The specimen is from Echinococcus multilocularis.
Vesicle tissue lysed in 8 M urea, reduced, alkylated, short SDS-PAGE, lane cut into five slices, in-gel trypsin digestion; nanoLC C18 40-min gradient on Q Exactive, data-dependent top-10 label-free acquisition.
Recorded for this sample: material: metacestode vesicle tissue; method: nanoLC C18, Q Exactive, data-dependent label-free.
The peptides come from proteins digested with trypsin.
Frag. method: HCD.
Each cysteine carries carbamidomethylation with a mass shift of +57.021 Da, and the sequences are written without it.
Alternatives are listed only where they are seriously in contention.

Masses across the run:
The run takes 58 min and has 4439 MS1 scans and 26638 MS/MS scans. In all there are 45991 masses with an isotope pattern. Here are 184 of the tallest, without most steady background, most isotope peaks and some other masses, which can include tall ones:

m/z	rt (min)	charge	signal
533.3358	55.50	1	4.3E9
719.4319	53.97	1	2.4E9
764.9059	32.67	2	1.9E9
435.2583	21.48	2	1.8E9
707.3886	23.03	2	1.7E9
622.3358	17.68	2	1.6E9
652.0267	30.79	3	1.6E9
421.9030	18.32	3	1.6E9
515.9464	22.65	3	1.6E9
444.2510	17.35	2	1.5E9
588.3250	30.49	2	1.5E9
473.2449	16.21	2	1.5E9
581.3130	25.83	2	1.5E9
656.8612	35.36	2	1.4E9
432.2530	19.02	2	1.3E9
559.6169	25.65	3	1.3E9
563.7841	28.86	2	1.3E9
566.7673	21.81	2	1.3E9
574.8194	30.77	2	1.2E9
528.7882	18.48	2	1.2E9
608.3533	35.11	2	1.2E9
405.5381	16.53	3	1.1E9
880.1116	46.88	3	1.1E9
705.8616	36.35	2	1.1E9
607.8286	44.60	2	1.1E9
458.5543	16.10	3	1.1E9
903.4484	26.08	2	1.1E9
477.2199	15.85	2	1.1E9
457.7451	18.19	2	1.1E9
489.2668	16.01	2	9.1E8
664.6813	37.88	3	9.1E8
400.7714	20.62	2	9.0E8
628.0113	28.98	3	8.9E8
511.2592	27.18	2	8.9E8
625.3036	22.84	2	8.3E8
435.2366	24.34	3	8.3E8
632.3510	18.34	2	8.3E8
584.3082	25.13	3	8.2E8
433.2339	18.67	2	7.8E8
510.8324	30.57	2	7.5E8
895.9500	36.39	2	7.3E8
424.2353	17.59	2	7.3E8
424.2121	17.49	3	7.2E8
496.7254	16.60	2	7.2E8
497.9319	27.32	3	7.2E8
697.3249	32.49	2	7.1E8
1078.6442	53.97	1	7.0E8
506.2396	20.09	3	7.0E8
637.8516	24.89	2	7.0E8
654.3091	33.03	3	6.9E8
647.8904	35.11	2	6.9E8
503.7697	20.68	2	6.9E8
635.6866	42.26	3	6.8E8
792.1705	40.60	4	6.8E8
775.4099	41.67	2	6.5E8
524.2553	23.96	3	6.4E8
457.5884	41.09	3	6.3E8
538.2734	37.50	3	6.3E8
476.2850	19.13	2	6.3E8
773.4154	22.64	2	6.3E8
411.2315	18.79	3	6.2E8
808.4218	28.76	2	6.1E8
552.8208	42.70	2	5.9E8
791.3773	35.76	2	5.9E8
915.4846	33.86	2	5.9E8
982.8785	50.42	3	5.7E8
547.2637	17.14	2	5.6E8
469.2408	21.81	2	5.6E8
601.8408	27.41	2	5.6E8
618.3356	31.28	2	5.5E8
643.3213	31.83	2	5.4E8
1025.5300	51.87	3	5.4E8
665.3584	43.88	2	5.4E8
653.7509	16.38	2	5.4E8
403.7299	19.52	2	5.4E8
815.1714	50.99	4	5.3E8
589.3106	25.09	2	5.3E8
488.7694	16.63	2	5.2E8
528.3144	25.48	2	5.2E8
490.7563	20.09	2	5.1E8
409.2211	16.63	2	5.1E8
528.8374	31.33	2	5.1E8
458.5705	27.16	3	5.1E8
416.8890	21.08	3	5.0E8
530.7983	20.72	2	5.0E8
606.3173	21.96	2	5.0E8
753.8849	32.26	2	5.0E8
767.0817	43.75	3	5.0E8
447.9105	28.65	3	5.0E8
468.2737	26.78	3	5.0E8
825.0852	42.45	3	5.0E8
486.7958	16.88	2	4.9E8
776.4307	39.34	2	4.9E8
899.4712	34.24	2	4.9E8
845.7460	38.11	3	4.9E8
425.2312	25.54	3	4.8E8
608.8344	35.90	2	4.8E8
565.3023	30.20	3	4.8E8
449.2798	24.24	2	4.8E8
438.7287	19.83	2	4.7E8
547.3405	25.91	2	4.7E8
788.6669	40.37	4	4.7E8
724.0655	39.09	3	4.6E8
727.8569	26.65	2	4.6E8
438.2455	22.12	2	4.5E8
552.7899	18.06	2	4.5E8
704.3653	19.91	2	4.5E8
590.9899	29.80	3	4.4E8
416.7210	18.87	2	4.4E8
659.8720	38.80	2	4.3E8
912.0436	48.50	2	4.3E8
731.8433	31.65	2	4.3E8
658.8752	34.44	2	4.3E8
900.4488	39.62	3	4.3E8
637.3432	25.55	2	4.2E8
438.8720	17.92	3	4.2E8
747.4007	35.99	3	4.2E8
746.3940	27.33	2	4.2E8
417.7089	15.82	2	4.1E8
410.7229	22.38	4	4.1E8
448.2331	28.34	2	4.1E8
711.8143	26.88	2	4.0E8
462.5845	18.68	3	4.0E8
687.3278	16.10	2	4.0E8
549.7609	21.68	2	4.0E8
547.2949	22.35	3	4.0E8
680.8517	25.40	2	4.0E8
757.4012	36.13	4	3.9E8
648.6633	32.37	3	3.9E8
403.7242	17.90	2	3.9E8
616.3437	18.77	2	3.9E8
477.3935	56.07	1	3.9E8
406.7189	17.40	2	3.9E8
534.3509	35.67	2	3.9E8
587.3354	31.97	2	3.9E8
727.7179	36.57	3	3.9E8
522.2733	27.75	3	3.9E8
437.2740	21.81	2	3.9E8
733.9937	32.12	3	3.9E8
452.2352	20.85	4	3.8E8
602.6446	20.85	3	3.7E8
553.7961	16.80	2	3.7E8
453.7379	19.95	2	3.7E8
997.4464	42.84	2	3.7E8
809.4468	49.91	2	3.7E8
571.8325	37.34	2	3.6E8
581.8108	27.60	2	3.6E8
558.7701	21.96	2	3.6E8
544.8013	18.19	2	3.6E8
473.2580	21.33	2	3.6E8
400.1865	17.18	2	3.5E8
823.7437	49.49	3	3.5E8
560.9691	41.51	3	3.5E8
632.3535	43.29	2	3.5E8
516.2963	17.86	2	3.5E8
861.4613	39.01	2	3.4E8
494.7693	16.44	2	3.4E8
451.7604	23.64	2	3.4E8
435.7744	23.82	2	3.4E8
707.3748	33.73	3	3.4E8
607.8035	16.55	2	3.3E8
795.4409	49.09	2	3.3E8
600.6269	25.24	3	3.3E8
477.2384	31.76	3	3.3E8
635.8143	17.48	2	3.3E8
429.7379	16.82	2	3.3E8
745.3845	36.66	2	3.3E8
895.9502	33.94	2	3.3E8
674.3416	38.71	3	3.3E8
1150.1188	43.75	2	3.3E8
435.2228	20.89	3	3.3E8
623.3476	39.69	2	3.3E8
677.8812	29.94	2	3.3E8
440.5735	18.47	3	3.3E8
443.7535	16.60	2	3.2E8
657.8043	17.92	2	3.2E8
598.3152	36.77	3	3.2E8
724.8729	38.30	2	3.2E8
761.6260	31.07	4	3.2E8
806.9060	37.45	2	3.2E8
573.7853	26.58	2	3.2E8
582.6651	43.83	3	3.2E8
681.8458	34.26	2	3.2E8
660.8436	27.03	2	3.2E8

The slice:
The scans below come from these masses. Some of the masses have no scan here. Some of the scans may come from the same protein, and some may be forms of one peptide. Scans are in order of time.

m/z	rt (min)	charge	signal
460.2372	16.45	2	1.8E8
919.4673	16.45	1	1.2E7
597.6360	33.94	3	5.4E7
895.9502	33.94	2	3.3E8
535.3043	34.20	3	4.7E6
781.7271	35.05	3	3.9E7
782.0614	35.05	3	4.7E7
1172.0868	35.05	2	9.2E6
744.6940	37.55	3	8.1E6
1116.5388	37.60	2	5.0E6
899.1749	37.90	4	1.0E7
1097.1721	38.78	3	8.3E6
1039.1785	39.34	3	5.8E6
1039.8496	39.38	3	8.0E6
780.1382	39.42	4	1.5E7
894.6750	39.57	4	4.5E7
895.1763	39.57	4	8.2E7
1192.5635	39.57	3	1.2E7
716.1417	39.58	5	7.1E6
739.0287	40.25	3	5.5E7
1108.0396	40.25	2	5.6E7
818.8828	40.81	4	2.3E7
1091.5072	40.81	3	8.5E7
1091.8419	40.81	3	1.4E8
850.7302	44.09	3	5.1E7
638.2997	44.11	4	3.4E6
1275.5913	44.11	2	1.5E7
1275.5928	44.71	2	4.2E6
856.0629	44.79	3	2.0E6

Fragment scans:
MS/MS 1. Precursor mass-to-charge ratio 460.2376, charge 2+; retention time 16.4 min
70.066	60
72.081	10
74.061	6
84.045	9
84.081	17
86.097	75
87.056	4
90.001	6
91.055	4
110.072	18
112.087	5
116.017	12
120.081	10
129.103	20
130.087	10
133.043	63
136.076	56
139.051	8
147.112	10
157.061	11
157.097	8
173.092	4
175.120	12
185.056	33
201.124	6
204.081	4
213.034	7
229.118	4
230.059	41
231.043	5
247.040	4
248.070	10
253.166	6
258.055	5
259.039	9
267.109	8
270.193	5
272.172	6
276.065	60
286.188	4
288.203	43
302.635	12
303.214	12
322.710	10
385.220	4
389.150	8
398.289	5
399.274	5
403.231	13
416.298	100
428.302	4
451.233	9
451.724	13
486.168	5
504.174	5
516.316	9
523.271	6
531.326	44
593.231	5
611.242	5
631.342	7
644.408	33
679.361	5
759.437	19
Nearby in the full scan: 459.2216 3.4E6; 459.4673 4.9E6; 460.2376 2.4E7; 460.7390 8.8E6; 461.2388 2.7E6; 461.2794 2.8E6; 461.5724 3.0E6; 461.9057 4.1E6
Fragment annotation: 147.112: y1 +K, 303.214: y2 +R, 416.298: y3 +I, 531.326: y4 +D, 644.408: y5 +L, 322.710: y5 2+, 759.437: y6 +D, 276.065: b2 +CD, 389.150: b3 +L, 504.174: b4 +D, 129.103: y1-H2O, 130.087: y1-NH3, 286.188: y2-NH3, 398.289: y3-H2O, 399.274: y3-NH3, 258.055: b2-H2O, 486.168: b4-H2O, 133.043: a1, 248.070: a2, 451.233: p-H2O 2+, 451.724: p-NH3 2+, 201.124: internal DL-CO, 229.118: internal DL, 270.193: internal IR, 385.220: internal DIR, 84.081: imm(K-NH3), 86.097: imm(L/I), 112.087: imm(R-NH3)
Likeliest peptide: CDLDIRK (99%)

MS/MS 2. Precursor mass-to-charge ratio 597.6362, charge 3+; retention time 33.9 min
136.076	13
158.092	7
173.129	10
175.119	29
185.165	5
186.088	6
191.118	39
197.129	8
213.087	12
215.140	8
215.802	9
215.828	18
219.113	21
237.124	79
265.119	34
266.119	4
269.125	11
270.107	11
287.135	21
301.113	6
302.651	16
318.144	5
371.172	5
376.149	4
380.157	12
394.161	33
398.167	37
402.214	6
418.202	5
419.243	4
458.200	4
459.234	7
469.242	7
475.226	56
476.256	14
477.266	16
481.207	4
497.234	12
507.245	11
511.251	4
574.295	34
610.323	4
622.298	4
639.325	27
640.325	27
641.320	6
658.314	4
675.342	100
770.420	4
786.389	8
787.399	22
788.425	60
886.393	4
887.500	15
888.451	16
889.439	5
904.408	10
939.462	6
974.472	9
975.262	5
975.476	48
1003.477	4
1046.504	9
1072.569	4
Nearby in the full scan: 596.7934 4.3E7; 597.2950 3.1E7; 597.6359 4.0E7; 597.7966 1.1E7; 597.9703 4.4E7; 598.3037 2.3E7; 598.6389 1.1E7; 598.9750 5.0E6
Fragment annotation: 175.119: y1 +R, 418.202: y3 +NE, 475.226: y4 +G, 574.295: y5 +V, 675.342: y6 +T, 788.425: y7 +I, 887.500: y8 +V, 1072.569: y10 +GQ, 265.119: b2 +TY, 394.161: b3 +E, 507.245: b4 +L, 904.408: b8, 1003.477: b9 +V, 158.092: y1-NH3, 287.135: y2-NH3, 458.200: y4-NH3, 658.314: y6-NH3, 770.420: y7-H2O, 376.149: b3-H2O, 886.393: b8-H2O, 237.124: a2, 975.476: a9, 186.088: internal GQ, 197.129: internal IT-H2O, 213.087: internal PD, 215.140: internal IT, 270.107: internal PDG, 301.113: internal DGQ, 398.167: internal PDGQ, 497.234: internal PDGQV, 610.323: internal PDGQVI, 136.076: imm(Y)
Likeliest peptide: TYELPDGQVITVGNER (99%)

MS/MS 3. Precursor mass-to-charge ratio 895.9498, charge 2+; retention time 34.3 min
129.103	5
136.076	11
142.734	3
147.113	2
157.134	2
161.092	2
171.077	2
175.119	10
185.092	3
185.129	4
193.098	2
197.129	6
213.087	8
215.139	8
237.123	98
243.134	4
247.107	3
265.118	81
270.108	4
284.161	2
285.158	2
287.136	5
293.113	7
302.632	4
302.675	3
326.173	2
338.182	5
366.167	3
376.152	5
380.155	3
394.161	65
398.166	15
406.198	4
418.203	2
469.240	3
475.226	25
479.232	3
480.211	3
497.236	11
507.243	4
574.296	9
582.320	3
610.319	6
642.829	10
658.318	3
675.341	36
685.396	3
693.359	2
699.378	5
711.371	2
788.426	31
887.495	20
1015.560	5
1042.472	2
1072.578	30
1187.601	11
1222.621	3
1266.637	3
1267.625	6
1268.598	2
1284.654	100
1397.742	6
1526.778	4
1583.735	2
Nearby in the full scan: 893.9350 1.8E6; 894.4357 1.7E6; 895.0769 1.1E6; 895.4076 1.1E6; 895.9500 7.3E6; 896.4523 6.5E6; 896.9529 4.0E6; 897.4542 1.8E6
Same neutral mass as scan 2, in a different charge state and at about the same time. Shared peaks include that scan's y1, y3, y4, y5, y6, y7, y8 and y10.
Fragment annotation: 175.119: y1 +R, 418.203: y3 +NE, 475.226: y4 +G, 574.296: y5 +V, 675.341: y6 +T, 788.426: y7 +I, 887.495: y8 +V, 1015.560: y9 +Q, 1072.578: y10 +G, 1187.601: y11 +D, 1284.654: y12 +P, 642.829: y12 2+, 1397.742: y13 +L, 699.378: y13 2+, 1526.778: y14 +E, 265.118: b2 +TY, 394.161: b3 +E, 507.243: b4 +L, 287.136: y2-NH3, 658.318: y6-NH3, 1266.637: y12-H2O, 1267.625: y12-NH3, 247.107: b2-H2O, 376.152: b3-H2O, 237.123: a2, 366.167: a3, 185.092: internal PD-CO, 197.129: internal IT-H2O, 213.087: internal PD, 215.139: internal IT, 243.134: internal EL, 270.108: internal PDG, 285.158: internal GQV, 293.113: internal YE, 326.173: internal LPD, 398.166: internal PDGQ, 406.198: internal YEL, 497.236: internal PDGQV, 610.319: internal PDGQVI, 136.076: imm(Y)
Likeliest peptide: TYELPDGQVITVGNER (99%)

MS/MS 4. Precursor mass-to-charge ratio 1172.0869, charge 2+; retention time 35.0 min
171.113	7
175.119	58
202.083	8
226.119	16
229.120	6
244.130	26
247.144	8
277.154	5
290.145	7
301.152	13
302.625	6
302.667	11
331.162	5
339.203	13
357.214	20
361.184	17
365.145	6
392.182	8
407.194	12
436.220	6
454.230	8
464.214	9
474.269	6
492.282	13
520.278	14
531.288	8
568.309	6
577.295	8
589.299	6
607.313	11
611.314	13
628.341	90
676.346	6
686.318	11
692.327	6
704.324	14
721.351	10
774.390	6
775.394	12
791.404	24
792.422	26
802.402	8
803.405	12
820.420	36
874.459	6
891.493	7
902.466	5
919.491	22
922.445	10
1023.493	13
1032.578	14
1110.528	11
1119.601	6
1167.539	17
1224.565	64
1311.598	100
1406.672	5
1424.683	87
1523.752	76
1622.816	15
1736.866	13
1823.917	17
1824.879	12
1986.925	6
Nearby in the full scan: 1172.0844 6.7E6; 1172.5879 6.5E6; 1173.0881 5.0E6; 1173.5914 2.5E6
Fragment annotation: 175.119: y1 +R, 290.145: y2 +D, 361.184: y3 +A, 474.269: y4 +I, 531.288: y5 +G, 628.341: y6 +P, 791.404: y7 +Y, 922.445: y8 +M, 1023.493: y9 +T, 1110.528: y10 +S, 1167.539: y11 +G, 1224.565: y12 +G, 1311.598: y13 +S, 1424.683: y14 +L, 1523.752: y15 +V, 1622.816: y16 +V, 1736.866: y17 +N, 1823.917: y18 +S, 244.130: b2 +KD, 357.214: b3 +L, 520.278: b4 +Y, 607.313: b5 +S, 721.351: b6 +N, 820.420: b7 +V, 919.491: b8 +V, 1032.578: b9 +L, 1119.601: b10 +S, 611.314: y6-NH3, 1406.672: y14-H2O, 226.119: b2-H2O, 339.203: b3-H2O, 589.299: b5-H2O, 704.324: b6-NH3, 802.402: b7-H2O, 902.466: b8-NH3, 492.282: a4, 792.422: a7, 891.493: a8, 171.113: internal GI, 202.083: internal SN, 229.120: internal DL, 277.154: internal LY, 301.152: internal SNV, 365.145: internal YSN, 392.182: internal DLY, 454.230: internal PGIAD, 464.214: internal YSNV
Likeliest peptide: KDLYSNVVLSGGSTMYPGIADR (99%)

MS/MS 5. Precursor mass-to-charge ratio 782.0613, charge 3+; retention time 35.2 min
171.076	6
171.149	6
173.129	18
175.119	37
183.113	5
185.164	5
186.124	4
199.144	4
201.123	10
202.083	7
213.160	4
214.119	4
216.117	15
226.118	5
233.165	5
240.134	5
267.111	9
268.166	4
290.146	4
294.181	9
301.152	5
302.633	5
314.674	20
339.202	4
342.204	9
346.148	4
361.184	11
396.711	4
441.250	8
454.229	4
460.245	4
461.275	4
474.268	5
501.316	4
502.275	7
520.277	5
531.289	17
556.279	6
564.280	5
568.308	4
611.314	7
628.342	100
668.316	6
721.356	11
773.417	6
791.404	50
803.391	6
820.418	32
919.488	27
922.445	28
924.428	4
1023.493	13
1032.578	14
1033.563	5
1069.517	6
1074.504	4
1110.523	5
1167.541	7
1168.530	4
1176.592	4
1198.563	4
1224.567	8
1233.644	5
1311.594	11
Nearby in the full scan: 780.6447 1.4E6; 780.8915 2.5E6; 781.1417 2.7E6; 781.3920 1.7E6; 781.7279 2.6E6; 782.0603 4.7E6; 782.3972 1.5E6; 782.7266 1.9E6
Fragment annotation: 175.119: y1 +R, 290.146: y2 +D, 361.184: y3 +A, 474.268: y4 +I, 531.289: y5 +G, 628.342: y6 +P, 314.674: y6 2+, 791.404: y7 +Y, 922.445: y8 +M, 1023.493: y9 +T, 1110.523: y10 +S, 1167.541: y11 +G, 1224.567: y12 +G, 1311.594: y13 +S, 520.277: b4, 721.356: b6 +SN, 820.418: b7 +V, 919.488: b8 +V, 460.245: b8 2+, 1032.578: b9 +L, 1233.644: b12 +SGG, 611.314: y6-NH3, 226.118: b2-H2O, 339.202: b3-H2O, 803.391: b7-NH3, 171.149: internal VV-CO, 173.129: internal LS-CO, 183.113: internal LS-H2O, 185.164: internal VL-CO, 186.124: internal NV-CO, 199.144: internal VV, 201.123: internal LS, 202.083: internal SN, 213.160: internal VL, 214.119: internal NV, 268.166: internal PGI, 301.152: internal SNV, 454.229: internal PGIAD
Likeliest peptide: KDLYSNVVLSGGSTMYPGIADR isolated at M+1 (99%)

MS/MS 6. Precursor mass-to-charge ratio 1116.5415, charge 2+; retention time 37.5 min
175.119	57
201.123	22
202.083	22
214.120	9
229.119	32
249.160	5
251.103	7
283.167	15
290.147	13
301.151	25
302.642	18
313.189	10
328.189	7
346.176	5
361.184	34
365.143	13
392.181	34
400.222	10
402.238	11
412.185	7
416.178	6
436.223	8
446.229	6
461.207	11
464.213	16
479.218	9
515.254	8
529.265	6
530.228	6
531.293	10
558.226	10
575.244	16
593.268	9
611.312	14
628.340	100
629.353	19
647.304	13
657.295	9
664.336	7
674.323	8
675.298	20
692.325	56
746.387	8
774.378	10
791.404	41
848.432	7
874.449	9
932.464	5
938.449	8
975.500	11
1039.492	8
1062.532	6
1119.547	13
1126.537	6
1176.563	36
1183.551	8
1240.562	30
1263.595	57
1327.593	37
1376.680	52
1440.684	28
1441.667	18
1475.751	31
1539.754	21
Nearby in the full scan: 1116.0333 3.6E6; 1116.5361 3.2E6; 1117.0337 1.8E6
Fragment annotation: 175.119: y1 +R, 290.147: y2 +D, 361.184: y3 +A, 531.293: y5 +GI, 628.340: y6 +P, 938.449: y8 +M[+15.9949]Y, 1039.492: y9 +T, 1126.537: y10 +S, 1183.551: y11 +G, 1240.562: y12 +G, 1327.593: y13 +S, 1539.754: y15 +VL, 229.119: b2 +DL, 392.181: b3 +Y, 479.218: b4 +S, 692.325: b6 +NV, 791.404: b7 +V, 1440.684: b14, 611.312: y6-NH3, 874.449: y8-CH4SO, 1062.532: y10-CH4SO, 1119.547: y11-CH4SO, 1176.563: y12-CH4SO, 1263.595: y13-CH4SO, 1376.680: y14-CH4SO, 1475.751: y15-CH4SO, 461.207: b4-H2O, 575.244: b5-H2O, 674.323: b6-H2O, 675.298: b6-NH3, 774.378: b7-NH3, 201.123: a2, 664.336: a6, 202.083: internal SN, 214.120: internal NV, 251.103: internal YS, 301.151: internal SNV, 313.189: internal NVV, 400.222: internal SNVV, 464.213: internal YSNV
Likeliest peptide: DLYSNVVLSGGSTM[+15.9949]YPGIADR isolated at M+1 (99%)

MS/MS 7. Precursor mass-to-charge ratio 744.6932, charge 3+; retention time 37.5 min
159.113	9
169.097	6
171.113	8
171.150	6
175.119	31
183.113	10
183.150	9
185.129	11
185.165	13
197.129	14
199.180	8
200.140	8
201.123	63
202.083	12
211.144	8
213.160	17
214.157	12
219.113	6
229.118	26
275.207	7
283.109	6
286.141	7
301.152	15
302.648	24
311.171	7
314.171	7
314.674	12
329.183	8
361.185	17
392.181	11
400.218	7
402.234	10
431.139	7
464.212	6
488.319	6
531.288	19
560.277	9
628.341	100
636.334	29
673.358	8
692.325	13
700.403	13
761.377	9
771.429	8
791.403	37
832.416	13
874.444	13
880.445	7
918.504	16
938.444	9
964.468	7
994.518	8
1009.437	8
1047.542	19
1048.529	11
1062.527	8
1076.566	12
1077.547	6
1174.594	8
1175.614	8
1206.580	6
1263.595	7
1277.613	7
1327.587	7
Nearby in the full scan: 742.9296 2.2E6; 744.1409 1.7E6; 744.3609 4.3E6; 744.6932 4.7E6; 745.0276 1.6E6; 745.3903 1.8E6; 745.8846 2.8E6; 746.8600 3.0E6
Fragment annotation: 175.119: y1 +R, 361.185: y3 +AD, 531.288: y5 +GI, 628.341: y6 +P, 314.674: y6 2+, 938.444: y8 +M[+15.9949]Y, 1327.587: y13, 229.118: b2 +DL, 392.181: b3 +Y, 692.325: b6 +SNV, 1048.529: b10, 874.444: y8-CH4SO, 1062.527: y10-CH4SO, 1263.595: y13-CH4SO, 761.377: y15-H2O 2+, 201.123: a2, 171.113: internal GI, 185.129: internal IA, 185.165: internal VL-CO, 202.083: internal SN, 213.160: internal VL, 301.152: internal SNV, 400.218: internal SNVV, 464.212: internal YSNV
Likeliest peptide: DLYSNVVLSGGSTM[+15.9949]YPGIADR isolated at M+1 (99%)

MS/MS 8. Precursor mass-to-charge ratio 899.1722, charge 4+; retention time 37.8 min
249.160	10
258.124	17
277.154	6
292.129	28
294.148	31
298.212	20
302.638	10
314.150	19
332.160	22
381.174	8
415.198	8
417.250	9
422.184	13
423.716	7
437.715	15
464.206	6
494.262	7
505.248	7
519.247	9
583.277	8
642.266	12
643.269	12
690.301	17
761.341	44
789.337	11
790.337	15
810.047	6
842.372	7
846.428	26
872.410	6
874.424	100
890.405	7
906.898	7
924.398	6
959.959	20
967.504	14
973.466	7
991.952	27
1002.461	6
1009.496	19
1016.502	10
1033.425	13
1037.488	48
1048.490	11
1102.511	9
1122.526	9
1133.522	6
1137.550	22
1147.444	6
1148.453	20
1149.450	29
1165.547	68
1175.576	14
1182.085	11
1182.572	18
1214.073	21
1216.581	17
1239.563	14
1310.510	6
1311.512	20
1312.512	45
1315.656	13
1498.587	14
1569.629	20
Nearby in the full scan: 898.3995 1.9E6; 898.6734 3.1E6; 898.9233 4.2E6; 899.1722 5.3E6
Fragment annotation: 294.148: y2 +M[+15.9949]K, 494.262: y4 +SI, 872.410: y7 +TYN, 973.466: y8 +T, 1102.511: y9 +E, 1239.563: y10 +H, 842.372: y14 2+, 906.898: y15 2+ +E, 991.952: y17 2+ +GL, 1048.490: y18 2+ +L, 1214.073: y21 2+ +PSF, 464.206: b3 +FRC, 690.301: b5 +PE, 761.341: b6 +A, 381.174: b6 2+, 874.424: b7 +L, 437.715: b7 2+, 1037.488: b8 +Y, 519.247: b8 2+, 1165.547: b9 +Q, 583.277: b9 2+, 1175.576: y10-CH4SO, 846.428: a7, 1009.496: a8, 1137.550: a9, 249.160: internal LY-CO, 277.154: internal LY, 292.129: internal YQ, 314.150: internal PSF-H2O, 332.160: internal PSF
Likeliest peptide: FRCPEALYQPSFLGLECNGIHETTYNSIM[+15.9949]K isolated at M+2 (99%)

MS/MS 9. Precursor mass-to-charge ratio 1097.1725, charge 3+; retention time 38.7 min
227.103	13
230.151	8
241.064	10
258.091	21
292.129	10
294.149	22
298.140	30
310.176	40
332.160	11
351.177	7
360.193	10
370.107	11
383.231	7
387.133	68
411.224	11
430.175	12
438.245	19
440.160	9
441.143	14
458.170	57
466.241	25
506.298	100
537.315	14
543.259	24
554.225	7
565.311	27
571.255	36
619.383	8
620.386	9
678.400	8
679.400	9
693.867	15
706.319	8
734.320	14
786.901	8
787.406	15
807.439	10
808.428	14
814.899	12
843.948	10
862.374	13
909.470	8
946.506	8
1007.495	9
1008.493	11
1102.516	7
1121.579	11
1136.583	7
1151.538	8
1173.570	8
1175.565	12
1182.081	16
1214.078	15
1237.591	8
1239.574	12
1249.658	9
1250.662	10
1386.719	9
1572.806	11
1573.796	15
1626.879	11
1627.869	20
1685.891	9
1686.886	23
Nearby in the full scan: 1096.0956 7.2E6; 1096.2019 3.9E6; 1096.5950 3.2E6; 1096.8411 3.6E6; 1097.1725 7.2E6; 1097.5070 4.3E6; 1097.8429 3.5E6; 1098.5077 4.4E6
Fragment annotation: 294.149: y2 +M[+15.9949]K, 1102.516: y9, 1239.574: y10 +H, 1214.078: y21 2+, 258.091: b2 +CP, 387.133: b3 +E, 458.170: b4 +A, 571.255: b5 +L, 734.320: b6 +Y, 862.374: b7 +Q, 230.151: y2-CH4SO, 909.470: y8-CH4SO, 1175.565: y10-CH4SO, 440.160: b4-H2O, 430.175: a4, 543.259: a5, 706.319: a6, 298.140: internal PEA, 332.160: internal PSF, 411.224: internal PEAL
Likeliest peptide: CPEALYQPSFLGLECNGIHETTYNSIM[+15.9949]K isolated at M+1 (90%)

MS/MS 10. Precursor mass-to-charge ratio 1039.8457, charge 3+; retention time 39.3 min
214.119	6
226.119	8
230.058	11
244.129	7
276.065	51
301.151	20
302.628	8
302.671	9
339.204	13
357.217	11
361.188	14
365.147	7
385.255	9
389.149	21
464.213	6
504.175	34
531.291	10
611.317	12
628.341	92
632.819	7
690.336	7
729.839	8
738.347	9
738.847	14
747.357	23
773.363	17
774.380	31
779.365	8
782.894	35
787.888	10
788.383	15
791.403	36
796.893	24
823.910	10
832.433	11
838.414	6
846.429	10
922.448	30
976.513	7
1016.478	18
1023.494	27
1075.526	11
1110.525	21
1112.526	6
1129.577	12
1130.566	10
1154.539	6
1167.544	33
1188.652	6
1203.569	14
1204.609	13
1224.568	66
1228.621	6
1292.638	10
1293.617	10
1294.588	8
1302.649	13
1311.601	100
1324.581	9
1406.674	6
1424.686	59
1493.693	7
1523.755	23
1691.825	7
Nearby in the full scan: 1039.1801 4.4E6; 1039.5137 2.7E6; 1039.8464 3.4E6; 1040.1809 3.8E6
Fragment annotation: 361.188: y3 +ADR, 531.291: y5 +GI, 628.341: y6 +P, 791.403: y7 +Y, 922.448: y8 +M, 1023.494: y9 +T, 1110.525: y10 +S, 1167.544: y11 +G, 1224.568: y12 +G, 1311.601: y13 +S, 1424.686: y14 +L, 1523.755: y15 +V, 276.065: b2 +CD, 389.149: b3 +L, 504.175: b4 +D, 773.363: b6 +IR, 1016.478: b8 +KD, 1129.577: b9 +L, 1292.638: b10 +Y, 690.336: b11 2+ +S, 1493.693: b12 +N, 747.357: b12 2+, 796.893: b13 2+ +V, 1691.825: b14 +V, 846.429: b14 2+, 611.317: y6-NH3, 774.380: y7-NH3, 1294.588: y13-NH3, 1406.674: y14-H2O, 1112.526: b9-NH3, 738.347: b12-H2O 2+, 738.847: b12-NH3 2+, 787.888: b13-H2O 2+, 788.383: b13-NH3 2+, 1154.539: b21-NH3 2+, 214.119: internal NV, 244.129: internal KD, 301.151: internal SNV, 339.204: internal PGIA, 357.217: internal KDL, 365.147: internal YSN, 464.213: internal YSNV
Likeliest peptide: CDLDIRKDLYSNVVLSGGSTMYPGIADR isolated at M+2 (99%)

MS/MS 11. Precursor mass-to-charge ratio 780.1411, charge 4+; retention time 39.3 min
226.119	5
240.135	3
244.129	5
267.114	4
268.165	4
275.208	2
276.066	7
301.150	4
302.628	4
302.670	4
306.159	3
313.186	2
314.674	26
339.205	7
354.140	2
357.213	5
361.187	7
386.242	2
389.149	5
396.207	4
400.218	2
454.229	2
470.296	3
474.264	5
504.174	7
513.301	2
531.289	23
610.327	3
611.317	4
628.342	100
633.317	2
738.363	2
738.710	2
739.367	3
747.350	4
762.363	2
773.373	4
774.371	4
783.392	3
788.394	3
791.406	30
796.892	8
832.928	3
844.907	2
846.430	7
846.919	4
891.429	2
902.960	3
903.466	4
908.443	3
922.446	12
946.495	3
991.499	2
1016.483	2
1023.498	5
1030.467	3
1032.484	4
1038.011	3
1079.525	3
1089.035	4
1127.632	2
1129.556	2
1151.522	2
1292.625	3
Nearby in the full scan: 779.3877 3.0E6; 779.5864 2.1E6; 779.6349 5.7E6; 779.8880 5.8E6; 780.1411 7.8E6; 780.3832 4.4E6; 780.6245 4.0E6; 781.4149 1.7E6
Fragment annotation: 361.187: y3 +ADR, 474.264: y4 +I, 531.289: y5 +G, 628.342: y6 +P, 314.674: y6 2+, 791.406: y7 +Y, 396.207: y7 2+, 922.446: y8 +M, 1023.498: y9 +T, 276.066: b2 +CD, 389.149: b3 +L, 504.174: b4 +D, 773.373: b6 +IR, 1016.483: b8 +KD, 1129.556: b9 +L, 1292.625: b10 +Y, 747.350: b12 2+ +SN, 796.892: b13 2+ +V, 846.430: b14 2+ +V, 902.960: b15 2+ +L, 946.495: b16 2+ +S, 610.327: y6-H2O, 611.317: y6-NH3, 306.159: y6-NH3 2+, 774.371: y7-NH3, 738.363: b12-H2O 2+, 1038.011: b19-H2O 2+, 1089.035: b20-NH3 2+, 244.129: internal KD, 268.165: internal PGI, 301.150: internal SNV, 313.186: internal NVV, 339.205: internal PGIA, 357.213: internal KDL, 400.218: internal SNVV, 454.229: internal PGIAD, 903.466: b15 2+ isotope
Likeliest peptide: CDLDIRKDLYSNVVLSGGSTMYPGIADR isolated at M+2 (99%)

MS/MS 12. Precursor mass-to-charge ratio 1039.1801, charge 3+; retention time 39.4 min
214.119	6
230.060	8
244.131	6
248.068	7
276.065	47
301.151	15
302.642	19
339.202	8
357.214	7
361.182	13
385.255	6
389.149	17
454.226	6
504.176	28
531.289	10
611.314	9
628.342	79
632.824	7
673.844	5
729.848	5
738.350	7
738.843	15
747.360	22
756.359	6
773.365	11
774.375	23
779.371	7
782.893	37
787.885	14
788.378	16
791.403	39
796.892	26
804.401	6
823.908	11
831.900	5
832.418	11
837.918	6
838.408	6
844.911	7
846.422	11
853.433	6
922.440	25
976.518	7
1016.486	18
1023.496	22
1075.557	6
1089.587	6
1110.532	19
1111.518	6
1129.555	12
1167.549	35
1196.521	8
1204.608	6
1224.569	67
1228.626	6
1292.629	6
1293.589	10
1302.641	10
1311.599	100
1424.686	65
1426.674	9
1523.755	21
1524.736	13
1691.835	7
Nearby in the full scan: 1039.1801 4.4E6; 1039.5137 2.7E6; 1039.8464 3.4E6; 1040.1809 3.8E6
Compared with scan 4, this peptide measures about 772.36 Da heavier. The peaks in common include that scan's y8, y9, y10, y11, y12, y13, y14 and y15. Moved by the same mass: scan 4's b2 to 1016.486 (b8 here), b3 to 1129.555 (b9 here), b4 to 1292.629 (b10 here), b8 to 1691.835 (b14 here).
Fragment annotation: 361.182: y3 +ADR, 531.289: y5 +GI, 628.342: y6 +P, 791.403: y7 +Y, 922.440: y8 +M, 1023.496: y9 +T, 1110.532: y10 +S, 1167.549: y11 +G, 1224.569: y12 +G, 1311.599: y13 +S, 1424.686: y14 +L, 1523.755: y15 +V, 276.065: b2 +CD, 389.149: b3 +L, 504.176: b4 +D, 773.365: b6 +IR, 1016.486: b8 +KD, 1129.555: b9 +L, 1292.629: b10 +Y, 747.360: b12 2+ +SN, 796.892: b13 2+ +V, 1691.835: b14 +V, 846.422: b14 2+, 611.314: y6-NH3, 774.375: y7-NH3, 1293.589: y13-H2O, 738.350: b12-H2O 2+, 738.843: b12-NH3 2+, 787.885: b13-H2O 2+, 788.378: b13-NH3 2+, 837.918: b14-NH3 2+, 248.068: a2, 214.119: internal NV, 244.131: internal KD, 301.151: internal SNV, 339.202: internal PGIA, 357.214: internal KDL, 454.226: internal PGIAD
Likeliest peptide: CDLDIRKDLYSNVVLSGGSTMYPGIADR (99%)

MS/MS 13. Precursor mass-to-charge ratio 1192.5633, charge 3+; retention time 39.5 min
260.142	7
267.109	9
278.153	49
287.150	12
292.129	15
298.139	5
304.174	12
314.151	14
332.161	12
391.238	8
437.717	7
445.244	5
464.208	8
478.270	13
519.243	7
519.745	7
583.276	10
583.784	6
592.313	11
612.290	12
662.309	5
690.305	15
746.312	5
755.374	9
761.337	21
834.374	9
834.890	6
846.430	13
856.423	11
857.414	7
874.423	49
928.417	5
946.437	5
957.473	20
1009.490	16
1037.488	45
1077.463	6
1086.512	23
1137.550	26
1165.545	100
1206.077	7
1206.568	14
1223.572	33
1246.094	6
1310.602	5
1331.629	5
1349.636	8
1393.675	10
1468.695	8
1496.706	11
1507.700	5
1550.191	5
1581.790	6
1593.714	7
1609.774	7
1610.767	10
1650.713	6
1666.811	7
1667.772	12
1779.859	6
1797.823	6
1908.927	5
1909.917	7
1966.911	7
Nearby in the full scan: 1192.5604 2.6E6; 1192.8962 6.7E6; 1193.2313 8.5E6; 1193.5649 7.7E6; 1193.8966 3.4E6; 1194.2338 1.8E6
Fragment annotation: 278.153: y2 +MK, 391.238: y3 +I, 478.270: y4 +S, 592.313: y5 +N, 755.374: y6 +Y, 856.423: y7 +T, 957.473: y8 +T, 1086.512: y9 +E, 1223.572: y10 +H, 612.290: y10 2+, 1393.675: y12 +GI, 1507.700: y13 +N, 1667.772: y14 +C, 834.374: y14 2+, 1966.911: y17 +GLE, 1206.077: y21 2+, 304.174: b2 +FR, 464.208: b3 +C, 690.305: b5 +PE, 761.337: b6 +A, 874.423: b7 +L, 437.717: b7 2+, 1037.488: b8 +Y, 519.243: b8 2+, 1165.545: b9 +Q, 583.276: b9 2+, 1349.636: b11 +PS, 1496.706: b12 +F, 1609.774: b13 +L, 1666.811: b14 +G, 1779.859: b15 +L, 1908.927: b16 +E, 260.142: y2-H2O, 1650.713: y14-NH3, 946.437: y16-H2O 2+, 287.150: b2-NH3, 1331.629: b11-H2O, 662.309: a5, 846.430: a7, 1009.490: a8, 1137.550: a9, 1468.695: a12, 1581.790: a13, 267.109: internal HE, 292.129: internal YQ, 298.139: internal PEA, 314.151: internal PSF-H2O, 332.161: internal PSF, 445.244: internal PSFL, 519.745: b8 2+ isotope, 1206.568: y21 2+ isotope, 1610.767: b13 isotope, 1909.917: b16 isotope
Likeliest peptide: FRCPEALYQPSFLGLECNGIHETTYNSIMK (99%)

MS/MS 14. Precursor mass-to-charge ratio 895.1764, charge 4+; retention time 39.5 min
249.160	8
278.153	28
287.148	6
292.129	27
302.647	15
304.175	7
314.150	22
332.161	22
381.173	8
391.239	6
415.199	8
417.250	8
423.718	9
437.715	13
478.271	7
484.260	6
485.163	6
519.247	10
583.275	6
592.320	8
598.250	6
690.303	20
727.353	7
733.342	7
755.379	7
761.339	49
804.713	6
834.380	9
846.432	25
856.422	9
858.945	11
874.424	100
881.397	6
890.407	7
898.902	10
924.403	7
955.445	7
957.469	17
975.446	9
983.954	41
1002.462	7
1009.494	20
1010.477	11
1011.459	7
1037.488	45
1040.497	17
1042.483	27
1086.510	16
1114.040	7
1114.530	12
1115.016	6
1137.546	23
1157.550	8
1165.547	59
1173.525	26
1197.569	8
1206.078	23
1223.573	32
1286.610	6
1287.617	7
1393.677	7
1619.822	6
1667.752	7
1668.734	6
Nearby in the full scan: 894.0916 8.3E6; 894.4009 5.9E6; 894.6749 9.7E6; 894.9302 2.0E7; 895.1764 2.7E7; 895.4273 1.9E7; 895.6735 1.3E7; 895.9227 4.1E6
Fragment annotation: 278.153: y2 +MK, 391.239: y3 +I, 478.271: y4 +S, 755.379: y6 +YN, 856.422: y7 +T, 957.469: y8 +T, 1086.510: y9 +E, 1223.573: y10 +H, 1393.677: y12 +GI, 1667.752: y14 +CN, 834.380: y14 2+, 898.902: y15 2+ +E, 955.445: y16 2+ +L, 983.954: y17 2+ +G, 1040.497: y18 2+ +L, 1114.040: y19 2+ +F, 1157.550: y20 2+ +S, 1206.078: y21 2+ +P, 304.175: b2 +FR, 690.303: b5 +CPE, 761.339: b6 +A, 381.173: b6 2+, 874.424: b7 +L, 437.715: b7 2+, 1037.488: b8 +Y, 519.247: b8 2+, 1165.547: b9 +Q, 583.275: b9 2+, 975.446: y17-NH3 2+, 1197.569: y21-NH3 2+, 287.148: b2-NH3, 733.342: a6, 846.432: a7, 1009.494: a8, 1137.546: a9, 292.129: internal YQ, 314.150: internal PSF-H2O, 332.161: internal PSF
Likeliest peptide: FRCPEALYQPSFLGLECNGIHETTYNSIMK isolated at M+2 (99%)

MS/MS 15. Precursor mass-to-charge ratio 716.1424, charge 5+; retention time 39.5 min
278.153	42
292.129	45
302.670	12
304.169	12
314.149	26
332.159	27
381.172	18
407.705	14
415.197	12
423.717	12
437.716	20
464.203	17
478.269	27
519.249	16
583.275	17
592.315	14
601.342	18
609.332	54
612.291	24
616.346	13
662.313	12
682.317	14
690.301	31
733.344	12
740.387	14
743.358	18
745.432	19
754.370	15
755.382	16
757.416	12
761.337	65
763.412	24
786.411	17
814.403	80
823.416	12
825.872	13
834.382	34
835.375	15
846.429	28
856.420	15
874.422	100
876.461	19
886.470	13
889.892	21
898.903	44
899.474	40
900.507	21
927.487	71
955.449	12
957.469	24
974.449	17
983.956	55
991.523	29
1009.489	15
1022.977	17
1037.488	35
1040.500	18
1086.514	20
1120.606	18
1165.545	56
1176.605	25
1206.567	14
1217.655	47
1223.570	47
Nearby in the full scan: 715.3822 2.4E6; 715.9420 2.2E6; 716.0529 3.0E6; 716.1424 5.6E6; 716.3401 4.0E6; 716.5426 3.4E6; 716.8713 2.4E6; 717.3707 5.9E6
Fragment annotation: 278.153: y2 +MK, 478.269: y4 +SI, 592.315: y5 +N, 755.382: y6 +Y, 856.420: y7 +T, 957.469: y8 +T, 1086.514: y9 +E, 1223.570: y10 +H, 612.291: y10 2+, 754.370: y13 2+ +NGI, 834.382: y14 2+ +C, 898.903: y15 2+ +E, 955.449: y16 2+ +L, 983.956: y17 2+ +G, 1040.500: y18 2+ +L, 464.203: b3 +FRC, 690.301: b5 +PE, 761.337: b6 +A, 381.172: b6 2+, 874.422: b7 +L, 437.716: b7 2+, 1037.488: b8 +Y, 519.249: b8 2+, 1165.545: b9 +Q, 583.275: b9 2+, 1206.567: y10-NH3, 825.872: y14-NH3 2+, 889.892: y15-H2O 2+, 733.344: a6, 846.429: a7, 1009.489: a8, 292.129: internal YQ, 314.149: internal PSF-H2O, 332.159: internal PSF
Likeliest peptide: FRCPEALYQPSFLGLECNGIHETTYNSIMK isolated at M+1 (99%)

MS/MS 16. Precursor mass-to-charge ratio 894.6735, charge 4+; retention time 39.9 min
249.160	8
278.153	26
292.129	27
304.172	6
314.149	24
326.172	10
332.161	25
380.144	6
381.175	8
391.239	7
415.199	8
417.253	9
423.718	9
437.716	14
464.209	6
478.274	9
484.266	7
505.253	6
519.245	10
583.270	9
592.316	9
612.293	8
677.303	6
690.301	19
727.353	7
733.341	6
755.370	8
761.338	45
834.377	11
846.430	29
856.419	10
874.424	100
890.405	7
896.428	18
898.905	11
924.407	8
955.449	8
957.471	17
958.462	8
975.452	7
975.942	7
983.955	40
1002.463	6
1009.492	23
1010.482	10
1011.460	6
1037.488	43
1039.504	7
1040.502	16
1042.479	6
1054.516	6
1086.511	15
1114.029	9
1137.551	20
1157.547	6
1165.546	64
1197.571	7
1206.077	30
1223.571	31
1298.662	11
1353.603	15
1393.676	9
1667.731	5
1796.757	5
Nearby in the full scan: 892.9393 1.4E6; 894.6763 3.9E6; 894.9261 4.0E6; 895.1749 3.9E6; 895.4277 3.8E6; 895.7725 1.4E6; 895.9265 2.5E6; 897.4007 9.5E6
The same neutral mass as scan 13, in a different charge state and at about the same time. Recurring here: that scan's y7, y8, y9, y10, y10 2+, y12, y14 2+ and y21 2+.
Fragment annotation: 278.153: y2 +MK, 391.239: y3 +I, 478.274: y4 +S, 592.316: y5 +N, 755.370: y6 +Y, 856.419: y7 +T, 957.471: y8 +T, 1086.511: y9 +E, 1223.571: y10 +H, 612.293: y10 2+, 1393.676: y12 +GI, 1667.731: y14 +CN, 834.377: y14 2+, 898.905: y15 2+ +E, 955.449: y16 2+ +L, 983.955: y17 2+ +G, 1040.502: y18 2+ +L, 1114.029: y19 2+ +F, 1157.547: y20 2+ +S, 1206.077: y21 2+ +P, 304.172: b2 +FR, 464.209: b3 +C, 690.301: b5 +PE, 761.338: b6 +A, 381.175: b6 2+, 874.424: b7 +L, 437.716: b7 2+, 1037.488: b8 +Y, 519.245: b8 2+, 1165.546: b9 +Q, 583.270: b9 2+, 975.452: y17-NH3 2+, 1197.571: y21-NH3 2+, 733.341: a6, 846.430: a7, 1009.492: a8, 1137.551: a9, 890.405: p-NH3 4+, 292.129: internal YQ, 314.149: internal PSF-H2O, 332.161: internal PSF
Likeliest peptide: FRCPEALYQPSFLGLECNGIHETTYNSIMK (99%)

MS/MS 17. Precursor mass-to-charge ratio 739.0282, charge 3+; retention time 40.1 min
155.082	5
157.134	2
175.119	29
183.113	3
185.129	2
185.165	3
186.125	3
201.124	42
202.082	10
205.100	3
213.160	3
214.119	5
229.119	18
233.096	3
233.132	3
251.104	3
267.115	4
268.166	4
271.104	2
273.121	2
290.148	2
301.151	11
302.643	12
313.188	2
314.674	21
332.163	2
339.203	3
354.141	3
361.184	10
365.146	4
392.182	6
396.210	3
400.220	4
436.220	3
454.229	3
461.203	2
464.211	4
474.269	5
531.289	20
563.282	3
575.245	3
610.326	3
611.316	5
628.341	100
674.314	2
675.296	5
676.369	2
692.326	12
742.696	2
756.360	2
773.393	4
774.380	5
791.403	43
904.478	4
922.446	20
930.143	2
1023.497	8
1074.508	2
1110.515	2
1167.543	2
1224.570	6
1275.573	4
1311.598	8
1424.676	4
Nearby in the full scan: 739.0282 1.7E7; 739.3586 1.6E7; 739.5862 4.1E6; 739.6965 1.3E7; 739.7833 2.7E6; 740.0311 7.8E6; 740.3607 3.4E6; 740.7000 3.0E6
Compared with scan 4, the neutral mass is about 128.10 Da lighter. Shared peaks include that scan's y5, y6, y8, y9, y10, y11, y12 and y13. Moved by the same mass: that scan's b3 to 229.119 (b2 here), b4 to 392.182 (b3 here), b7 to 692.326 (b6 here), b8 to 791.403 (b7 here), b9 to 904.478 (b8 here).
Fragment annotation: 175.119: y1 +R, 290.148: y2 +D, 361.184: y3 +A, 474.269: y4 +I, 531.289: y5 +G, 628.341: y6 +P, 314.674: y6 2+, 396.210: y7 2+ +Y, 922.446: y8 +M, 1023.497: y9 +T, 1110.515: y10 +S, 1167.543: y11 +G, 1224.570: y12 +G, 1311.598: y13 +S, 229.119: b2 +DL, 392.182: b3 +Y, 692.326: b6 +SNV, 791.403: b7 +V, 904.478: b8 +L, 1424.676: b14, 273.121: y2-NH3, 610.326: y6-H2O, 611.316: y6-NH3, 461.203: b4-H2O, 575.245: b5-H2O, 674.314: b6-H2O, 675.296: b6-NH3, 773.393: b7-H2O, 201.124: a2, 155.082: internal PG, 157.134: internal IA-CO, 185.129: internal IA, 185.165: internal VL-CO, 186.125: internal NV-CO, 202.082: internal SN, 205.100: internal TM-CO, 213.160: internal VL, 214.119: internal NV, 233.096: internal TM, 251.104: internal YS, 268.166: internal PGI, 301.151: internal SNV, 313.188: internal NVV, 339.203: internal PGIA, 365.146: internal YSN, 400.220: internal SNVV, 454.229: internal PGIAD, 464.211: internal YSNV
Likeliest peptide: DLYSNVVLSGGSTMYPGIADR (99%)

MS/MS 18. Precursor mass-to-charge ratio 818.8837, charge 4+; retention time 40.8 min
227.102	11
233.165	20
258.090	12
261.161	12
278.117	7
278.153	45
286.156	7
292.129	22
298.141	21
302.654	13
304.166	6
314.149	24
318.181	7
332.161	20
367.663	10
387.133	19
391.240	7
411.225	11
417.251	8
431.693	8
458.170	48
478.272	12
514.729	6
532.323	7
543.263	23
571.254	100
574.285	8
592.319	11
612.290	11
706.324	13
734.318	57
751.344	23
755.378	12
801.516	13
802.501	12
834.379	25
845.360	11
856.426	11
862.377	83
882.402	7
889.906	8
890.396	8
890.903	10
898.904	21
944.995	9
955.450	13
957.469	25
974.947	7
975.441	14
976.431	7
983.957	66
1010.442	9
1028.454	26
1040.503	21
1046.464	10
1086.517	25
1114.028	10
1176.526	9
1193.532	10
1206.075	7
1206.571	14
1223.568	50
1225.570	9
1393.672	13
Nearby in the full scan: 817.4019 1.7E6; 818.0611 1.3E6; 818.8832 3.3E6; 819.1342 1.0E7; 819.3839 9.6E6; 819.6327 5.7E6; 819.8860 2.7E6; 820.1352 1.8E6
Relative to scan 16, the neutral mass is about 303.16 Da lighter. The peaks in common include that scan's y12, y14 2+, y15 2+, y16 2+, y17 2+, y18 2+, y19 2+ and y21 2+. Shifted by that mass: that scan's b5 to 387.133 (b3 here), b6 to 458.170 (b4 here), b7 to 571.254 (b5 here), b8 to 734.318 (b6 here), b9 to 862.377 (b7 here).
Fragment annotation: 278.153: y2 +MK, 391.240: y3 +I, 478.272: y4 +S, 592.319: y5 +N, 755.378: y6 +Y, 856.426: y7 +T, 957.469: y8 +T, 1086.517: y9 +E, 1223.568: y10 +H, 612.290: y10 2+, 1393.672: y12 +GI, 834.379: y14 2+ +CN, 898.904: y15 2+ +E, 955.450: y16 2+ +L, 983.957: y17 2+ +G, 1040.503: y18 2+ +L, 1114.028: y19 2+ +F, 1206.075: y21 2+ +PS, 258.090: b2 +CP, 387.133: b3 +E, 458.170: b4 +A, 571.254: b5 +L, 734.318: b6 +Y, 862.377: b7 +Q, 1046.464: b9 +PS, 1193.532: b10 +F, 889.906: y15-H2O 2+, 890.396: y15-NH3 2+, 974.947: y17-H2O 2+, 975.441: y17-NH3 2+, 845.360: b7-NH3, 1028.454: b9-H2O, 543.263: a5, 706.324: a6, 227.102: internal PE, 233.165: internal FL-CO, 261.161: internal FL, 292.129: internal YQ, 298.141: internal PEA, 314.149: internal PSF-H2O, 318.181: internal FLG, 332.161: internal PSF, 411.225: internal PEAL, 574.285: internal PEALY, 890.903: y15-NH3 2+ isotope, 1206.571: y21 2+ isotope
Likeliest peptide: CPEALYQPSFLGLECNGIHETTYNSIMK (98%)

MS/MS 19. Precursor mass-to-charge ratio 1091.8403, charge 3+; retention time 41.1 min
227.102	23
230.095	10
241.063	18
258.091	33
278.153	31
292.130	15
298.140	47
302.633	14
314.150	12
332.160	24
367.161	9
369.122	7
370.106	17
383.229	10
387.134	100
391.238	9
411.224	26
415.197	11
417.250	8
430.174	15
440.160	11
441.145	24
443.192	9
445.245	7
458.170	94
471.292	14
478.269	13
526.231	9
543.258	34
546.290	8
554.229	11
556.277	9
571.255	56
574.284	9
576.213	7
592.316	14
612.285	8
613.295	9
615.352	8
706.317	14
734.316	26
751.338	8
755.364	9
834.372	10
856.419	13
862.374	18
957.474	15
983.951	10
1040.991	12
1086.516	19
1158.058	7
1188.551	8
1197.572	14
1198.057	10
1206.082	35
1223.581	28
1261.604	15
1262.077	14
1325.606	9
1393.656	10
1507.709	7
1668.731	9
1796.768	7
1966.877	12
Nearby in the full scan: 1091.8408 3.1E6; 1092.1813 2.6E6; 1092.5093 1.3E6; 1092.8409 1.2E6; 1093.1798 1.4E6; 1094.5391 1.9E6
Fragment annotation: 278.153: y2 +MK, 391.238: y3 +I, 478.269: y4 +S, 592.316: y5 +N, 755.364: y6 +Y, 856.419: y7 +T, 957.474: y8 +T, 1086.516: y9 +E, 1223.581: y10 +H, 612.285: y10 2+, 1393.656: y12 +GI, 1507.709: y13 +N, 834.372: y14 2+ +C, 1796.768: y15 +E, 1966.877: y17 +GL, 983.951: y17 2+, 1206.082: y21 2+, 258.091: b2 +CP, 387.134: b3 +E, 458.170: b4 +A, 571.255: b5 +L, 734.316: b6 +Y, 862.374: b7 +Q, 1197.572: y21-NH3 2+, 1261.604: y22-NH3 2+, 369.122: b3-H2O, 440.160: b4-H2O, 230.095: a2, 430.174: a4, 543.258: a5, 706.317: a6, 227.102: internal PE, 292.130: internal YQ, 298.140: internal PEA, 314.150: internal PSF-H2O, 332.160: internal PSF, 411.224: internal PEAL, 445.245: internal PSFL, 574.284: internal PEALY, 615.352: internal PSFLGL
Likeliest peptide: CPEALYQPSFLGLECNGIHETTYNSIMK isolated at M+1 (99%)

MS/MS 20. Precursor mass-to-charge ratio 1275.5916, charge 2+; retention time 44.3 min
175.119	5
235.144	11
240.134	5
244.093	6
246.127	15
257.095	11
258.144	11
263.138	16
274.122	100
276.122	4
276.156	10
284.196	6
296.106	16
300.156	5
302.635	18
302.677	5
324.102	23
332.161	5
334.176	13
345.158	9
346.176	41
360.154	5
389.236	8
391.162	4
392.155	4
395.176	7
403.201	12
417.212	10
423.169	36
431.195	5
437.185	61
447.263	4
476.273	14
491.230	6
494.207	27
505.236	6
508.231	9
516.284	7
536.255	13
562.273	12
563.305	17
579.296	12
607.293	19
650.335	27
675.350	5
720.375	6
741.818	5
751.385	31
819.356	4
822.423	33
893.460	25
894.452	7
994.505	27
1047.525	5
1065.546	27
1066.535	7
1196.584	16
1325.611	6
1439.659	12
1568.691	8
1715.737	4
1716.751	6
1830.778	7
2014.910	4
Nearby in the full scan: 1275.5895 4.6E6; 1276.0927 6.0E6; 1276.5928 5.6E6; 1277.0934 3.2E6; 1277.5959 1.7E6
Fragment annotation: 276.156: y2 +EK, 389.236: y3 +L, 476.273: y4 +S, 563.305: y5 +S, 650.335: y6 +S, 751.385: y7 +T, 822.423: y8 +A, 893.460: y9 +A, 994.505: y10 +T, 1065.546: y11 +A, 1196.584: y12 +M, 1325.611: y13 +E, 1439.659: y14 +N, 1568.691: y15 +E, 2014.910: y19, 274.122: b2 +LC, 437.185: b3 +Y, 536.255: b4 +V, 607.293: b5 +A, 720.375: b6 +L, 258.144: y2-H2O, 1047.525: y11-H2O, 246.127: a2, 579.296: a5, 235.144: internal YV-CO, 244.093: internal EN, 263.138: internal YV, 284.196: internal VAL, 296.106: internal CY-CO, 300.156: internal ALD, 324.102: internal CY, 334.176: internal YVA, 391.162: internal FEN, 423.169: internal CYV, 447.263: internal YVAL, 494.207: internal CYVA
Likeliest peptide: LCYVALDFENEMATAATSSSLEK (99%)

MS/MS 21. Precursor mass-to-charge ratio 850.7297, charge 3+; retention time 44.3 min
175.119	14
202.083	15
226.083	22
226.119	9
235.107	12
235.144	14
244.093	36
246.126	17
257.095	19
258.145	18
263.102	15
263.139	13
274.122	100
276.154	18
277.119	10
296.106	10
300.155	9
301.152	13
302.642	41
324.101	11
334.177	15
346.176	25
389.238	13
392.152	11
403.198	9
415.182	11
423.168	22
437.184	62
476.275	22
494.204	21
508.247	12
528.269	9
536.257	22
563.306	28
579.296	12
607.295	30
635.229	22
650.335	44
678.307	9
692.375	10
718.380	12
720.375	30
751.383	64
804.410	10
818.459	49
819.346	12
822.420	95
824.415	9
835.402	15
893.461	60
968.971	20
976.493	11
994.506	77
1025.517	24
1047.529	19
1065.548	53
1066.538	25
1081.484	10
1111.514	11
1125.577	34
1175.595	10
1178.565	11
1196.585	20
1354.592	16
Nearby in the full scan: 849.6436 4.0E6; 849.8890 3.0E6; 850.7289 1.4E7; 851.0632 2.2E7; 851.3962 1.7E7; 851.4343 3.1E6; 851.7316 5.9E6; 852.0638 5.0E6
Same neutral mass as scan 20, at another charge and at about the same time. Shared peaks include scan 20's y5, y6, y7, y8, y9, y10, y11 and y12.
Fragment annotation: 276.154: y2 +EK, 389.238: y3 +L, 476.275: y4 +S, 563.306: y5 +S, 650.335: y6 +S, 751.383: y7 +T, 822.420: y8 +A, 893.461: y9 +A, 994.506: y10 +T, 1065.548: y11 +A, 1196.585: y12 +M, 274.122: b2 +LC, 437.184: b3 +Y, 536.257: b4 +V, 607.295: b5 +A, 720.375: b6 +L, 835.402: b7 +D, 1111.514: b9 +FE, 1354.592: b11 +NE, 258.145: y2-H2O, 804.410: y8-H2O, 403.198: y8-NH3 2+, 976.493: y10-H2O, 1047.529: y11-H2O, 1178.565: y12-H2O, 246.126: a2, 579.296: a5, 692.375: a6, 226.083: internal EN-H2O, 235.107: internal DF-CO, 235.144: internal YV-CO, 244.093: internal EN, 263.102: internal DF, 263.139: internal YV, 277.119: internal FE, 296.106: internal CY-CO, 300.155: internal ALD, 324.101: internal CY, 334.177: internal YVA, 423.168: internal CYV, 494.204: internal CYVA
Likeliest peptide: LCYVALDFENEMATAATSSSLEK (99%)

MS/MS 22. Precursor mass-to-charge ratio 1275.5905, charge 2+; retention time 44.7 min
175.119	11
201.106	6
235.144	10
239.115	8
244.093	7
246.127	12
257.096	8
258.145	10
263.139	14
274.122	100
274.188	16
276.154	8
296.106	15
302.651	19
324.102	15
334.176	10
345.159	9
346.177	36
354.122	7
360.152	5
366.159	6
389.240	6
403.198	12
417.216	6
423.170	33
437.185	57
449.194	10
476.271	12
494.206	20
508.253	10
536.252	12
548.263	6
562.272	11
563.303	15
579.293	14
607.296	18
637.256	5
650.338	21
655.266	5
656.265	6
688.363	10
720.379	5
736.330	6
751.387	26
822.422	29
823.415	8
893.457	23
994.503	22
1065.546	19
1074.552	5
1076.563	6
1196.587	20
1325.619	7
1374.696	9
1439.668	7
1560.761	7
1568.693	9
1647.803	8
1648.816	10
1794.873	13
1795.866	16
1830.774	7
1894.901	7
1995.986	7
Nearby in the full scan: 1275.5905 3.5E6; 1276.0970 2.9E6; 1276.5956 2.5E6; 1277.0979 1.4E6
Same neutral mass as scan 21, at another charge and at about the same time. Recurring here: scan 21's y5, y6, y7, y8, y9, y10, y11 and y12.
Fragment annotation: 276.154: y2 +EK, 389.240: y3 +L, 476.271: y4 +S, 563.303: y5 +S, 650.338: y6 +S, 751.387: y7 +T, 822.422: y8 +A, 893.457: y9 +A, 994.503: y10 +T, 1065.546: y11 +A, 1196.587: y12 +M, 1325.619: y13 +E, 1439.668: y14 +N, 1568.693: y15 +E, 1830.774: y17 +DF, 274.122: b2 +LC, 437.185: b3 +Y, 536.252: b4 +V, 607.296: b5 +A, 720.379: b6 +L, 258.145: y2-H2O, 246.127: a2, 579.293: a5, 235.144: internal YV-CO, 244.093: internal EN, 263.139: internal YV, 296.106: internal CY-CO, 324.102: internal CY, 334.176: internal YVA, 423.170: internal CYV, 494.206: internal CYVA
Likeliest peptide: LCYVALDFENEMATAATSSSLEK (99%)

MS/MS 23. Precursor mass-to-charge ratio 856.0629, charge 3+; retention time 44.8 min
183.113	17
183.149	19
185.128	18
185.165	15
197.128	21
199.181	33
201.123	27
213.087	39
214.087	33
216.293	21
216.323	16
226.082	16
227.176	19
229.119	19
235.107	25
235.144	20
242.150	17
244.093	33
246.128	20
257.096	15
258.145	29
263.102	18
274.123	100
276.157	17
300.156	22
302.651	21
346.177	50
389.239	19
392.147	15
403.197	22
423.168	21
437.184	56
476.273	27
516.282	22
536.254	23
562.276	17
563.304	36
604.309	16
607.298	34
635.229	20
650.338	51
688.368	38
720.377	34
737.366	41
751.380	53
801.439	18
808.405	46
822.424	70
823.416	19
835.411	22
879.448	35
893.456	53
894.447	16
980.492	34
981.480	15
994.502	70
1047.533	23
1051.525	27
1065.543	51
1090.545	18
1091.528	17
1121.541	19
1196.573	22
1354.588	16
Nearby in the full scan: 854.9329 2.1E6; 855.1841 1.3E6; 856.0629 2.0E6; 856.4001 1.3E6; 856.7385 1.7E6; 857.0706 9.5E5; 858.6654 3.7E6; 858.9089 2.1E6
Relative to scan 20, this peptide measures about 16.00 Da heavier. Shared peaks include scan 20's y4, y5, y6, y7, y8, y9, y10 and y11.
Fragment annotation: 276.157: y2 +EK, 389.239: y3 +L, 476.273: y4 +S, 563.304: y5 +S, 650.338: y6 +S, 751.380: y7 +T, 822.424: y8 +A, 893.456: y9 +A, 994.502: y10 +T, 1065.543: y11 +A, 274.123: b2 +LC, 437.184: b3 +Y, 536.254: b4 +V, 607.298: b5 +A, 720.377: b6 +L, 835.411: b7 +D, 1354.588: b11, 258.145: y2-H2O, 403.197: y8-NH3 2+, 1047.533: y11-H2O, 246.128: a2, 183.113: internal SL-H2O, 185.128: internal AL, 201.123: internal SL, 226.082: internal EN-H2O, 229.119: internal LD, 235.107: internal DF-CO, 244.093: internal EN, 263.102: internal DF, 300.156: internal ALD, 392.147: internal DFE, 423.168: internal CYV
Likeliest peptide: LCYVALDFENEM[+15.9949]ATAATSSSLEK (98%)

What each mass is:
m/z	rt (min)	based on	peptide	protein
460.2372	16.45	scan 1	CDLDIRK	Actin cytoplasmic A3 (A0A068XX95)
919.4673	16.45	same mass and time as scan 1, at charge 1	CDLDIRK	Actin cytoplasmic A3 (A0A068XX95)
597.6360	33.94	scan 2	TYELPDGQVITVGNER	Actin cytoplasmic A3 (A0A068XX95)
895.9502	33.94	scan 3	TYELPDGQVITVGNER	Actin cytoplasmic A3 (A0A068XX95)
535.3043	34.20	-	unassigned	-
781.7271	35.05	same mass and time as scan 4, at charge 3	KDLYSNVVLSGGSTMYPGIADR	Actin cytoplasmic A3 (A0A068XX95)
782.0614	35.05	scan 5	KDLYSNVVLSGGSTMYPGIADR isolated at M+1	Actin cytoplasmic A3 (A0A068XX95)
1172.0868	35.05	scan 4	KDLYSNVVLSGGSTMYPGIADR	Actin cytoplasmic A3 (A0A068XX95)
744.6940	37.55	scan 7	DLYSNVVLSGGSTM[+15.9949]YPGIADR isolated at M+1	Actin cytoplasmic A3 (A0A068XX95)
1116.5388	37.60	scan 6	DLYSNVVLSGGSTM[+15.9949]YPGIADR isolated at M+1	Actin cytoplasmic A3 (A0A068XX95)
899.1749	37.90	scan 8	FRCPEALYQPSFLGLECNGIHETTYNSIM[+15.9949]K isolated at M+2	Actin cytoplasmic A3 (A0A068XX95)
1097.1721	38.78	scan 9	CPEALYQPSFLGLECNGIHETTYNSIM[+15.9949]K isolated at M+1	Actin cytoplasmic A3 (A0A068XX95)
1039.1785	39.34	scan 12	CDLDIRKDLYSNVVLSGGSTMYPGIADR	Actin cytoplasmic A3 (A0A068XX95)
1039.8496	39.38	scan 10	CDLDIRKDLYSNVVLSGGSTMYPGIADR isolated at M+2	Actin cytoplasmic A3 (A0A068XX95)
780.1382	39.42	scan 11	CDLDIRKDLYSNVVLSGGSTMYPGIADR isolated at M+2	Actin cytoplasmic A3 (A0A068XX95)
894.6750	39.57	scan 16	FRCPEALYQPSFLGLECNGIHETTYNSIMK	Actin cytoplasmic A3 (A0A068XX95)
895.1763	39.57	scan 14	FRCPEALYQPSFLGLECNGIHETTYNSIMK isolated at M+2	Actin cytoplasmic A3 (A0A068XX95)
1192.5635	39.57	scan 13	FRCPEALYQPSFLGLECNGIHETTYNSIMK	Actin cytoplasmic A3 (A0A068XX95)
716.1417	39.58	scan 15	FRCPEALYQPSFLGLECNGIHETTYNSIMK isolated at M+1	Actin cytoplasmic A3 (A0A068XX95)
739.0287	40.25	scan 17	DLYSNVVLSGGSTMYPGIADR	Actin cytoplasmic A3 (A0A068XX95)
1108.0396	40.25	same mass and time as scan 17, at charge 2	DLYSNVVLSGGSTMYPGIADR	Actin cytoplasmic A3 (A0A068XX95)
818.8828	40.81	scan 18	CPEALYQPSFLGLECNGIHETTYNSIMK	Actin cytoplasmic A3 (A0A068XX95)
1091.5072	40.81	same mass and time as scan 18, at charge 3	CPEALYQPSFLGLECNGIHETTYNSIMK	Actin cytoplasmic A3 (A0A068XX95)
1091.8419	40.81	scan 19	CPEALYQPSFLGLECNGIHETTYNSIMK isolated at M+1	Actin cytoplasmic A3 (A0A068XX95)
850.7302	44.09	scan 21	LCYVALDFENEMATAATSSSLEK	Actin cytoplasmic A3 (A0A068XX95)
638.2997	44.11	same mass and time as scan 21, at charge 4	LCYVALDFENEMATAATSSSLEK	Actin cytoplasmic A3 (A0A068XX95)
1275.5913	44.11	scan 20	LCYVALDFENEMATAATSSSLEK	Actin cytoplasmic A3 (A0A068XX95)
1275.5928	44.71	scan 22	LCYVALDFENEMATAATSSSLEK	Actin cytoplasmic A3 (A0A068XX95)
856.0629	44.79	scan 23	LCYVALDFENEM[+15.9949]ATAATSSSLEK	Actin cytoplasmic A3 (A0A068XX95)

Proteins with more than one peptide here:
- Scans 1, 2, 3, 4, 5, 6, 7, 8, 9, 10, 11, 12, 13, 14, 15, 16, 17, 18, 19, 20, 21, 22 and 23: 8 peptides of Actin cytoplasmic A3 (EmuJ_000407200, A0A068XX95). These scans cover residues 216-312 of its 375 residues.